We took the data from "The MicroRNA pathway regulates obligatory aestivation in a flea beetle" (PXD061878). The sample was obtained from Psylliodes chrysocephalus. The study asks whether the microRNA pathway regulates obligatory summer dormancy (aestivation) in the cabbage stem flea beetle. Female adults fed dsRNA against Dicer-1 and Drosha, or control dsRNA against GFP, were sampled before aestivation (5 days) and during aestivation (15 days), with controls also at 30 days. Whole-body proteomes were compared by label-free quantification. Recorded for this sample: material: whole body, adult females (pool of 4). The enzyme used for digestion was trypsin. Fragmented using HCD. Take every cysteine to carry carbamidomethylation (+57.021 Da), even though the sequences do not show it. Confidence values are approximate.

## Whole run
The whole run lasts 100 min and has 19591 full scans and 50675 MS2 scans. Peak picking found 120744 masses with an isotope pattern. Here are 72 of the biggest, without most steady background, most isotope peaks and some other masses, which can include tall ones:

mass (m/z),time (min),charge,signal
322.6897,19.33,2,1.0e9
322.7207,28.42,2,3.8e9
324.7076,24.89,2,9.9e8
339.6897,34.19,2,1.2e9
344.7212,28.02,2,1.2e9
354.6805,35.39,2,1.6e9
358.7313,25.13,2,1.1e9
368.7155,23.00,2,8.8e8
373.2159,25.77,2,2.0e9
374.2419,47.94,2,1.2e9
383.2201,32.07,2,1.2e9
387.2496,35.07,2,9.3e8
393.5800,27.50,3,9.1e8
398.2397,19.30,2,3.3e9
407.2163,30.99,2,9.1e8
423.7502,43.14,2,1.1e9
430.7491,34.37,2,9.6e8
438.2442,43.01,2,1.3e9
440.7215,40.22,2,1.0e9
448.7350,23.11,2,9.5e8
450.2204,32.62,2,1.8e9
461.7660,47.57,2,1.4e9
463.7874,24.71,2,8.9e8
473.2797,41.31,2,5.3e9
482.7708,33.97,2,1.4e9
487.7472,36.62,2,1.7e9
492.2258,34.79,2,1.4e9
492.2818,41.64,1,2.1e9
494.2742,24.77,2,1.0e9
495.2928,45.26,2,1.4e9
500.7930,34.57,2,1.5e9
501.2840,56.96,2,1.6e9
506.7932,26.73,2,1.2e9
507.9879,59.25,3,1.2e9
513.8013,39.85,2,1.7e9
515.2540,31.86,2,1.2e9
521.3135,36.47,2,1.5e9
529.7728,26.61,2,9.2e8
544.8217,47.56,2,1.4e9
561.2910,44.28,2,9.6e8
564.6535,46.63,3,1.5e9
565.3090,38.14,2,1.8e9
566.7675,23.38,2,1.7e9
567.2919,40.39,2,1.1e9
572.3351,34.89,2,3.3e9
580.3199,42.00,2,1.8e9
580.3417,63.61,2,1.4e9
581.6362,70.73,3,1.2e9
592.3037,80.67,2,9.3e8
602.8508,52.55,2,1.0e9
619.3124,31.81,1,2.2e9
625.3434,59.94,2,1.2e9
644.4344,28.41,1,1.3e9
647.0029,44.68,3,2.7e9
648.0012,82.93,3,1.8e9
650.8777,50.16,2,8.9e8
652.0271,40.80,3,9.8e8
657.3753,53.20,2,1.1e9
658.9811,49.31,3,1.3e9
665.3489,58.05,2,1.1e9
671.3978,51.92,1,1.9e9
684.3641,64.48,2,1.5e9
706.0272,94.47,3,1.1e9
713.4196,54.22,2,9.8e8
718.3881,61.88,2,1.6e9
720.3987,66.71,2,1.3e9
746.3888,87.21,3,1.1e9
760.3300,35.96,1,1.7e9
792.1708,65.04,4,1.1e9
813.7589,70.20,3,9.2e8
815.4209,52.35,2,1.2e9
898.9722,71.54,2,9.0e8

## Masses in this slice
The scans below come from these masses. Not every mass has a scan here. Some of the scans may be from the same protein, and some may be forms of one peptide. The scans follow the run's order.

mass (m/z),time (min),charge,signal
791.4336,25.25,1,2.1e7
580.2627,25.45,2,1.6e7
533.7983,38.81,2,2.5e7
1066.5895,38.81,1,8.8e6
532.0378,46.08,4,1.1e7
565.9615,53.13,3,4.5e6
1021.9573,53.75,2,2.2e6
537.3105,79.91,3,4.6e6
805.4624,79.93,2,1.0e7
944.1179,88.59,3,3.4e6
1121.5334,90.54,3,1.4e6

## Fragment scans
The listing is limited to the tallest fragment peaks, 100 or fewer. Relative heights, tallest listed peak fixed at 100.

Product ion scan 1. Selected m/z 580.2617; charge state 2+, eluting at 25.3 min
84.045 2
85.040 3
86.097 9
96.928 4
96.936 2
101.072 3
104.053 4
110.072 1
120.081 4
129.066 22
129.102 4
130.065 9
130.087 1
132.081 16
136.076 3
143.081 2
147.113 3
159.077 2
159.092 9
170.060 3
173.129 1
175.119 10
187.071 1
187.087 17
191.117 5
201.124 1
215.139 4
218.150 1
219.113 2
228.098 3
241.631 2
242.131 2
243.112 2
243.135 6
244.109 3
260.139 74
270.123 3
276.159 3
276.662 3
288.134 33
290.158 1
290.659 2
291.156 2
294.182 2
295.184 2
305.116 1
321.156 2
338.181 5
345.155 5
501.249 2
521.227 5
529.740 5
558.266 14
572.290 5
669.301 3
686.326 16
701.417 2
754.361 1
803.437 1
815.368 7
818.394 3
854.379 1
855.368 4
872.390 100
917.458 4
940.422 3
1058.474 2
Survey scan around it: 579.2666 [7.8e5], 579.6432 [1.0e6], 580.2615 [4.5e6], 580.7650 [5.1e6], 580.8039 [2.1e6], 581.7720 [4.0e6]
Proposed peptide: TWGEQGYYR, very high
Source protein: Cysteine proteinase (PSYICH_LOCUS10992, A0A9P0D6J4)
Fragment assignments: immonium E-H2O 84.045 | immonium Q 101.072 | immonium Y 136.076 | int GE-CO 159.077 | immonium W 159.092 | y1 175.119 | int GE 187.071 | int WG 244.109 | a2 260.139 | b2-H2O 270.123 | b2 288.134 | y2-NH3 321.156 | y2 338.181 | b3 345.155 | y3 501.249 | y8-NH3^2 521.227 | y8^2 529.740 | y4 558.266 | y5-NH3 669.301 | y5 686.326 | y6 815.368 | y7-H2O 854.379 | y7-NH3 855.368 | y7 872.390 | y8 1058.474

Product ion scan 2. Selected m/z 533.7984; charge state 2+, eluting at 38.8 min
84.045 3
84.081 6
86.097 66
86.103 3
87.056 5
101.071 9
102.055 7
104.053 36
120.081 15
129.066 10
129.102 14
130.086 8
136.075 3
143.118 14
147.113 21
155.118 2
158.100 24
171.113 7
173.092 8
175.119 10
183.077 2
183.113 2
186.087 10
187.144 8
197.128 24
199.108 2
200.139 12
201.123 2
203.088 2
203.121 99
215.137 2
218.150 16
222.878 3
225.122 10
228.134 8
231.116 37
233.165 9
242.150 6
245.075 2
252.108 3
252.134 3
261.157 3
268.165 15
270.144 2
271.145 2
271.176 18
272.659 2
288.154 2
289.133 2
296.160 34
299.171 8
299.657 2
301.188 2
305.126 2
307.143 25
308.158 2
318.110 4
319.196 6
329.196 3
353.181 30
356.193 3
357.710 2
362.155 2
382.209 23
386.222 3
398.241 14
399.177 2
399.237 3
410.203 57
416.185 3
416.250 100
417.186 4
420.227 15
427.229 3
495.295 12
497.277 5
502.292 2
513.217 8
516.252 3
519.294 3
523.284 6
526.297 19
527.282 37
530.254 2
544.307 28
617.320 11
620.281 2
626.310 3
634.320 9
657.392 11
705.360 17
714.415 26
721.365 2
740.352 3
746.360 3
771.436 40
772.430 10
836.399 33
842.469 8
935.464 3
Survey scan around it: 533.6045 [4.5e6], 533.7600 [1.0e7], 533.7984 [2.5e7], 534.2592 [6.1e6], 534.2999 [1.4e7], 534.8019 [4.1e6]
Proposed peptide: (pyro)-QLAGGIQPTAK, very high
Source protein: Cysteine proteinase (PSYICH_LOCUS10992, A0A9P0D6J4)
Fragment assignments: a1 84.045 | immonium K-NH3 84.081 | immonium L/I 86.097 | immonium Q 101.071 | int AG 129.066 | y1-H2O 129.102 | y1-NH3 130.086 | int GI-CO 143.118 | y1 147.113 | int GI 171.113 | int TA 173.092 | int AGG 186.087 | a2 197.128 | int PT 199.108 | y2-H2O 200.139 | y2-NH3 201.123 | y2 218.150 | b2 225.122 | int GGI 228.134 | int IQ 242.150 | int PTA-H2O 252.134 | a3 268.165 | int PTA 270.144 | y5^2 272.659 | b3 296.160 | int GIQ 299.171 | y3-H2O 301.188 | y3 319.196 | y6^2 329.196 | b4 353.181 | int GGIQ 356.193 | y7^2 357.710 | a5 382.209 | y8^2 386.222 | y4-H2O 398.241 | b5 410.203 | y4 416.250 | a6 495.295 | b6 523.284 | y5-H2O 526.297 | y5-NH3 527.282 | y5 544.307 | b7-NH3 634.320 | y6 657.392 | y7 714.415 | y8 771.436 | y9 842.469
Apparently also in the isolation window: MVMADVLCK [z=2] - b2 231.116 | y2 307.143 | b3 362.155 | y3 420.227 | y4 519.294 | y6 705.360 | y7 836.399 | y8 935.464

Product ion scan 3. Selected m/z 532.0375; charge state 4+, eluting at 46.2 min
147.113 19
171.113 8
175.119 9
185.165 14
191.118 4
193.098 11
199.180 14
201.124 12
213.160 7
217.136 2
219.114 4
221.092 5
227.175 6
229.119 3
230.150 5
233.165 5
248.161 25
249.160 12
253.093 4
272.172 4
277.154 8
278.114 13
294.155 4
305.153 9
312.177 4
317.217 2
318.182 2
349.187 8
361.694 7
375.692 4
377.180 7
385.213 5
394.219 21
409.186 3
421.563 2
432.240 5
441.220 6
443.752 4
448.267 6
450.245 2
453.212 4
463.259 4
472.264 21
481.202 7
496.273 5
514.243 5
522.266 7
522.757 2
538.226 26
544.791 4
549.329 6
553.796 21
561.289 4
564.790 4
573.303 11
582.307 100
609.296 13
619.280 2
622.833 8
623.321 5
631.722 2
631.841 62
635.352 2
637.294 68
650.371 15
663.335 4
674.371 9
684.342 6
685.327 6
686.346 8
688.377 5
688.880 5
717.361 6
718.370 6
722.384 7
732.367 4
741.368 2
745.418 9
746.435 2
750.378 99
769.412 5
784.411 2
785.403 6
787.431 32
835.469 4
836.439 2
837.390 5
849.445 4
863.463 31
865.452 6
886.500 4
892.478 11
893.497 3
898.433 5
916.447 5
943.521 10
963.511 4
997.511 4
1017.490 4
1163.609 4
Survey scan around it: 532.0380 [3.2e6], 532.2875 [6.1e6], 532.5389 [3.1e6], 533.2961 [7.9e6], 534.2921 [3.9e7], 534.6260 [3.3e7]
Proposed peptide: DLDHGVLIVGYGVHTTSITK, very high
Source protein: Cysteine proteinase (PSYICH_LOCUS10992, A0A9P0D6J4)
Fragment assignments: y1 147.113 | int VL-CO 185.165 | int GY-CO 193.098 | int LI-CO 199.180 | a2 201.124 | int VL 213.160 | int GY 221.092 | int LI 227.175 | b2 229.119 | y2-H2O 230.150 | y2 248.161 | int DH 253.093 | int GYG 278.114 | int HGV 294.155 | b7^2 375.692 | int VGYG 377.180 | y7-H2O^2 385.213 | y7^2 394.219 | int DHGV 409.186 | y12^3 421.563 | y8^2 443.752 | a4 453.212 | y9-H2O^2 463.259 | y9^2 472.264 | b4 481.202 | b5 538.226 | y10-H2O^2 544.791 | y5 549.329 | y10^2 553.796 | y11-H2O^2 573.303 | y11^2 582.307 | a6 609.296 | b6-H2O 619.280 | y12-H2O^2 622.833 | y12-NH3^2 623.321 | y12^2 631.841 | b6 637.294 | y6 650.371 | y13^2 688.377 | y13^2+i 688.880 | a7 722.384 | b7-H2O 732.367 | b7 750.378 | y7 787.431 | a8 835.469 | b8 863.463 | y8 886.500 | y9 943.521 | y11 1163.609

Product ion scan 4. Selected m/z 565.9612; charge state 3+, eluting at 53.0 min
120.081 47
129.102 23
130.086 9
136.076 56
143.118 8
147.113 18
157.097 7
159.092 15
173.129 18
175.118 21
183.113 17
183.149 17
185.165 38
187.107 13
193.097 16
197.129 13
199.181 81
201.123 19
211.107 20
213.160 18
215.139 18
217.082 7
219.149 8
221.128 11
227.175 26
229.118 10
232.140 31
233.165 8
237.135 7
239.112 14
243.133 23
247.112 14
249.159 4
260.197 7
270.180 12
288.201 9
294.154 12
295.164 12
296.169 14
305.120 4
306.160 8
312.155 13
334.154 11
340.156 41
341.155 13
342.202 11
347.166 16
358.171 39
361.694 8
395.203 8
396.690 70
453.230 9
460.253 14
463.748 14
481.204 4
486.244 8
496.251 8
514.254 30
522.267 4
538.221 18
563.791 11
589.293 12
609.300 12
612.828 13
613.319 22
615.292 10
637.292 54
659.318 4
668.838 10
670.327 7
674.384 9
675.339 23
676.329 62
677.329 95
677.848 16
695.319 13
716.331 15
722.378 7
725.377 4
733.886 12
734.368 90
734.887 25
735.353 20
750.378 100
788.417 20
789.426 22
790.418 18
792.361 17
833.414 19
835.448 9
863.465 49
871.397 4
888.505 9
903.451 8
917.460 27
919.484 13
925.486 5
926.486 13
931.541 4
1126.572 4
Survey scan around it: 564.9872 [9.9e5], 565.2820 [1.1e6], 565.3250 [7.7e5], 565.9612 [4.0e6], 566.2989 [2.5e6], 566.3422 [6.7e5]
Compared with scan 3, the neutral mass is about 429.26 Da lighter. Recurring here: that scan's b2, b4, b5, b6, b7 and b8. Moved by the same mass: scan 3's y7 to 358.171 (y3 here).
Proposed peptide: DLDHGVLIVGYGVHTT, very high
Source protein: Cysteine proteinase (PSYICH_LOCUS10992, A0A9P0D6J4)
Fragment assignments: immonium Y 136.076 | a2 201.123 | b2-H2O 211.107 | b2 229.118 | int GVL 270.180 | int HGV 294.154 | y3-H2O 340.156 | y3 358.171 | int GVHT 395.203 | b4 481.204 | y5-H2O 496.251 | b5 538.221 | a6 609.300 | b6 637.292 | y6-H2O 659.318 | y6 677.329 | y7-H2O 716.331 | a7 722.378 | y14-H2O^2 725.377 | b7 750.378 | y8 833.414 | b8 863.465

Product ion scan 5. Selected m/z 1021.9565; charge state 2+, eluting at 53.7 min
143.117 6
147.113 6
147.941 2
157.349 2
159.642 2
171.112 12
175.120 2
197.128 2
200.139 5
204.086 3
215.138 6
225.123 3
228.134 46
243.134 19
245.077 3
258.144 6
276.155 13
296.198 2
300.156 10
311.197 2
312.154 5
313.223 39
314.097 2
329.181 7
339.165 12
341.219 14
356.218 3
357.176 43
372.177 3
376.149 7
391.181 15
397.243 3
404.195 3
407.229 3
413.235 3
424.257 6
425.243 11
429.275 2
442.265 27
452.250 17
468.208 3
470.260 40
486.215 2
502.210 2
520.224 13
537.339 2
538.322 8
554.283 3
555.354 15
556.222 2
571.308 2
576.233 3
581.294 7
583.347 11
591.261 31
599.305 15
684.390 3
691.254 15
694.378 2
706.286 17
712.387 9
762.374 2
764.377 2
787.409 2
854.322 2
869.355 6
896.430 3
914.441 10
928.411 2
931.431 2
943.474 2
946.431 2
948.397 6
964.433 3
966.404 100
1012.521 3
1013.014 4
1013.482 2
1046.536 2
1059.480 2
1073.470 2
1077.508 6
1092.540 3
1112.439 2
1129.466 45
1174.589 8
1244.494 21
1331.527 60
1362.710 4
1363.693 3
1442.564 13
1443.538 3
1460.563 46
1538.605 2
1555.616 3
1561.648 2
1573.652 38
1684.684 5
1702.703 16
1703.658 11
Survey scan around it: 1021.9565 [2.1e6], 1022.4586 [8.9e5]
Proposed peptide: IGGLELESDYPYDAEDEK, very high
Source protein: Cysteine proteinase (PSYICH_LOCUS10992, A0A9P0D6J4)
Fragment assignments: a2 143.117 | y1 147.113 | b2 171.112 | a3 200.139 | int LE-CO 215.138 | int LE-H2O 225.123 | b3 228.134 | int LE 243.134 | int ED 245.077 | y2-H2O 258.144 | y2 276.155 | int GLE 300.156 | a4 313.223 | b4 341.219 | int LEL 356.218 | int GGLE 357.176 | int ELE 372.177 | int DYP 376.149 | y3 391.181 | a5 442.265 | b5-H2O 452.250 | b5 470.260 | y4-H2O 502.210 | y4 520.224 | int PYDAE 576.233 | b6 583.347 | y5 591.261 | a7 684.390 | int PYDAED 691.254 | b7-H2O 694.378 | y6 706.286 | b7 712.387 | y7 869.355 | b9-H2O 896.430 | b9 914.441 | y8-H2O 948.397 | y8 966.404 | b10 1077.508 | y9-NH3 1112.439 | y9 1129.466 | y10 1244.494 | y11 1331.527 | y12-H2O 1442.564 | y12-NH3 1443.538 | y12 1460.563 | y13 1573.652 | y14-H2O 1684.684 | y14 1702.703

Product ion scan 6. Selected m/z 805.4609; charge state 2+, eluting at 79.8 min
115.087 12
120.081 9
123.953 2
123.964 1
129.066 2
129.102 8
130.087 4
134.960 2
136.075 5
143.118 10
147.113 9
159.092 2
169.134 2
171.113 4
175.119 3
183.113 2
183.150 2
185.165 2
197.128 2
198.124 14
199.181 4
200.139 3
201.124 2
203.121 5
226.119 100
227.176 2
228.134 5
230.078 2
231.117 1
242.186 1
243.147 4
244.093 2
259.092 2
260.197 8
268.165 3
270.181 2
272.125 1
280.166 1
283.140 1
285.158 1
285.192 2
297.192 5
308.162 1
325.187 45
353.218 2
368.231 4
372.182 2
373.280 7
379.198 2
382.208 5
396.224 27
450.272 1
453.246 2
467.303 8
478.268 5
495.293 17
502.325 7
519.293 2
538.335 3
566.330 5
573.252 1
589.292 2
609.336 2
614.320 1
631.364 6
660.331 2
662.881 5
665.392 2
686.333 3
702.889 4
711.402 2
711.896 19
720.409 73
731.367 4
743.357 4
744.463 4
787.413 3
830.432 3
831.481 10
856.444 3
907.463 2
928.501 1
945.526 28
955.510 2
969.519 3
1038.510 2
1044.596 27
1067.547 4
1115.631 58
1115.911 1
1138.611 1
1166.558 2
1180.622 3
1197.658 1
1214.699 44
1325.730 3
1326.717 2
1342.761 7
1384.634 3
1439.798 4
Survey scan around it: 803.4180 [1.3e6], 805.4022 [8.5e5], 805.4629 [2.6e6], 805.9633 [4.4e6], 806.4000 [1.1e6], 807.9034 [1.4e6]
Proposed peptide: GLPQVAVNSLEELLK, very high
Source protein: Signal recognition particle subunit SRP72 (PSYICH_LOCUS4512, A0A9P0CRX6)
Fragment assignments: y1-H2O 129.102 | y1-NH3 130.087 | a2 143.118 | y1 147.113 | b2 171.113 | int SL-H2O 183.113 | int PQ-CO 198.124 | int LL-CO 199.181 | int QV-CO 200.139 | int SL 201.124 | int PQ 226.119 | int LL 227.176 | int QV 228.134 | y2-H2O 242.186 | int EE 259.092 | y2 260.197 | b3 268.165 | int VAV 270.181 | int AVN 285.158 | int PQV 325.187 | a4 368.231 | y3 373.280 | b4-NH3 379.198 | b4 396.224 | b5-NH3 478.268 | b5 495.293 | y4 502.325 | a6 538.335 | b6 566.330 | int PQVAVN 609.336 | y5 631.364 | y12-H2O^2 662.881 | b7 665.392 | y13-H2O^2 711.402 | y13-NH3^2 711.896 | y13^2 720.409 | y7 831.481 | y8-NH3 928.501 | y8 945.526 | y9 1044.596 | y10 1115.631 | y11 1214.699 | y12-NH3 1325.730 | y12 1342.761

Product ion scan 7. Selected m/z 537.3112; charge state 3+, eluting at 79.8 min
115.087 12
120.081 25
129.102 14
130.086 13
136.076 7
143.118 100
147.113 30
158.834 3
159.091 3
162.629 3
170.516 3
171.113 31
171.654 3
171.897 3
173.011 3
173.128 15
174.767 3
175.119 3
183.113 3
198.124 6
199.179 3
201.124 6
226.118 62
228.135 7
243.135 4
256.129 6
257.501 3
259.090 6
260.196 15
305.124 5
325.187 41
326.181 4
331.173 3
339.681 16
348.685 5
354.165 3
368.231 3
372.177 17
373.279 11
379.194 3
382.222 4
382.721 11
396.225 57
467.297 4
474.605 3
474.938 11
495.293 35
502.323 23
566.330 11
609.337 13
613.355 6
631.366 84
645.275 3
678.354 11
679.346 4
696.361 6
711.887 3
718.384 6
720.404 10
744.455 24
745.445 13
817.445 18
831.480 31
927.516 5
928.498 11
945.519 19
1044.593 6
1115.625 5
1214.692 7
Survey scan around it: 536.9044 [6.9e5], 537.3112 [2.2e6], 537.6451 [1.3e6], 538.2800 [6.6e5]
The same neutral mass as scan 6, in a different charge state and at about the same time. Shared peaks include that scan's y4, y5, y7, y8, y9, y10, y11 and y13^2.
Proposed peptide: GLPQVAVNSLEELLK, very high
Source protein: Signal recognition particle subunit SRP72 (PSYICH_LOCUS4512, A0A9P0CRX6)
Fragment assignments: y1-H2O 129.102 | y1-NH3 130.086 | a2 143.118 | y1 147.113 | b2 171.113 | int SL-CO 173.128 | int SL-H2O 183.113 | int PQ-CO 198.124 | int SL 201.124 | int PQ 226.118 | int QV 228.135 | int LE 243.135 | int EE 259.090 | y2 260.196 | int PQV 325.187 | int LEE-H2O 354.165 | a4 368.231 | int LEE 372.177 | y3 373.279 | b4-NH3 379.194 | b4 396.225 | a5 467.297 | b5 495.293 | y4 502.323 | b6 566.330 | int PQVAVN 609.337 | y5-H2O 613.355 | y5 631.366 | y13-NH3^2 711.887 | y13^2 720.404 | y6 744.455 | y7 831.480 | y8-H2O 927.516 | y8-NH3 928.498 | y8 945.519 | y9 1044.593 | y10 1115.625 | y11 1214.692

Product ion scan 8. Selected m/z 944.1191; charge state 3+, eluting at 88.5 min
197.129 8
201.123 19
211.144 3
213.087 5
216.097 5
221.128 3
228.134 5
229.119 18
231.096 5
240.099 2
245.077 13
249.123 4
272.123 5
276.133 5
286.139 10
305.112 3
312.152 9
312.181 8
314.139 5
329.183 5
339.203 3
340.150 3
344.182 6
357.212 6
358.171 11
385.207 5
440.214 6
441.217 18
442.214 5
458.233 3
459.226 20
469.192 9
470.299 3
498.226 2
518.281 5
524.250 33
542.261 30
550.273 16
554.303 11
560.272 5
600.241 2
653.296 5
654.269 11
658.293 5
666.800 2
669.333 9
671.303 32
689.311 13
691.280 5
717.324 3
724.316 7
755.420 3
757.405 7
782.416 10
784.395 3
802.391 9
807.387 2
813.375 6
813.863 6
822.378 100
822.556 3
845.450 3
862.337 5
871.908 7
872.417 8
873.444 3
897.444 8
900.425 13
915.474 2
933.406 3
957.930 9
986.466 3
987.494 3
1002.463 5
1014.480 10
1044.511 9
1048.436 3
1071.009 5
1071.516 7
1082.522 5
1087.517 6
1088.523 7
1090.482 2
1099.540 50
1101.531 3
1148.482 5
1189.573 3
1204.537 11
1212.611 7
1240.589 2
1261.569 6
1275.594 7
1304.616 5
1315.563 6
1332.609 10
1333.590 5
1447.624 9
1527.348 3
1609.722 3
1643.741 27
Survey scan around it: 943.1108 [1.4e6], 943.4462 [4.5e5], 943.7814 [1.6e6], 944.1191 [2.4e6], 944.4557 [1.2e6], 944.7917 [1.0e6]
Proposed peptide: DLEPDFMAELESQIIPEQELNQNK, low
Source protein: Cysteine proteinase (PSYICH_LOCUS10992, A0A9P0D6J4), if the peptide is right
Fragment assignments: a2 201.123 | b2 229.119 | b3-H2O 340.150 | y9^2 550.273 | y7 873.444 | b9 1048.436 | y9-NH3 1082.522 | y9 1099.540

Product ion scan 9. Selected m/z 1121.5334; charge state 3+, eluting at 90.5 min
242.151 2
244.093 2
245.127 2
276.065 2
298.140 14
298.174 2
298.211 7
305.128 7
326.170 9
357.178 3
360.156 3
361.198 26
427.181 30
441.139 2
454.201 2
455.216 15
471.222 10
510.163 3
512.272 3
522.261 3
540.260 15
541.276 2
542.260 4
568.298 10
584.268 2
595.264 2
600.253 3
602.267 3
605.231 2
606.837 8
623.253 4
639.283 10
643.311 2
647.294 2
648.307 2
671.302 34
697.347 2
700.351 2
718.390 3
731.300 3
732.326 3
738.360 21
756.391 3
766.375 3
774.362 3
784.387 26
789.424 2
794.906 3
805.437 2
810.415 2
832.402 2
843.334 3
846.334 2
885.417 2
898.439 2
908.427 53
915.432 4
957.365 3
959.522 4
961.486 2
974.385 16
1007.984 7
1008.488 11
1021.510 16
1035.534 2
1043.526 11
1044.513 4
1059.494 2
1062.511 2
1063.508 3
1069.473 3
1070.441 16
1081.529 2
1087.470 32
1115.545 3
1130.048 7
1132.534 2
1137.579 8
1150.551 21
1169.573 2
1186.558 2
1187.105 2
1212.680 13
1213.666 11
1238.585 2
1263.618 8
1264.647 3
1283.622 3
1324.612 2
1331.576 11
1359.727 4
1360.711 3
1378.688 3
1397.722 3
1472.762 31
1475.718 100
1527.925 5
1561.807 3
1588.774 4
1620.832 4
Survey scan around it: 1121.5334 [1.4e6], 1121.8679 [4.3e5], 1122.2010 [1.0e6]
Proposed peptide: MDLQNENEIP(ox)FPEAEIPDIELPTSFDWR picked at isotope +1, high
Source protein: Cysteine proteinase (PSYICH_LOCUS10992, A0A9P0D6J4)
Fragment assignments: int LQ 242.151 | int NE 244.093 | int FP 245.127 | int PEA 298.140 | int IPD 326.170 | int DLQ 357.178 | b3 360.156 | y2 361.198 | int PEAE 427.181 | int EIPD 455.216 | int DLQN 471.222 | int PDIEL 568.298 | b5 602.267 | b6 731.300 | y12^2 738.360 | y13^2 794.906 | y7 908.427 | b8-NH3 957.365 | b8 974.385 | y17^2 1007.984 | y17^2+i 1008.488 | y8 1021.510 | b9-H2O 1069.473 | b9-NH3 1070.441 | y18^2 1081.529 | b9 1087.470 | y9-H2O 1132.534 | y9 1150.551 | y10 1263.618 | y12 1475.718 | y13 1588.774

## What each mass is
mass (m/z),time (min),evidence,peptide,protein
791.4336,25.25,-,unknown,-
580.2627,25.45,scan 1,TWGEQGYYR,Cysteine proteinase (A0A9P0D6J4)
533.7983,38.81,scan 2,(pyro)-QLAGGIQPTAK,Cysteine proteinase (A0A9P0D6J4)
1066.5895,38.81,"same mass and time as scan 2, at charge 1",(pyro)-QLAGGIQPTAK,Cysteine proteinase (A0A9P0D6J4)
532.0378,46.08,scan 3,DLDHGVLIVGYGVHTTSITK,Cysteine proteinase (A0A9P0D6J4)
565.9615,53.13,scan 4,DLDHGVLIVGYGVHTT,Cysteine proteinase (A0A9P0D6J4)
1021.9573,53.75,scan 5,IGGLELESDYPYDAEDEK,Cysteine proteinase (A0A9P0D6J4)
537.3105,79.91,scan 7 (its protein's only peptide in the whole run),GLPQVAVNSLEELLK,Signal recognition particle subunit SRP72 (A0A9P0CRX6) (rests on one peptide)
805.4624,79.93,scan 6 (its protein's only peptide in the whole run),GLPQVAVNSLEELLK,Signal recognition particle subunit SRP72 (A0A9P0CRX6) (rests on one peptide)
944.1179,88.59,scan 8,DLEPDFMAELESQIIPEQELNQNK (uncertain),"Cysteine proteinase (A0A9P0D6J4), if the peptide is right"
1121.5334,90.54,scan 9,MDLQNENEIP(ox)FPEAEIPDIELPTSFDWR picked at isotope +1,Cysteine proteinase (A0A9P0D6J4)

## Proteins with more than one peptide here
- Scans 1, 2, 3, 4, 5 and 9: 6 peptides of Cysteine proteinase (PSYICH_LOCUS10992, A0A9P0D6J4). These scans cover residues 503-513, 700-727, 797-814, 877-896 and 911-919 of its 939 residues. Scan 8 may belong here too.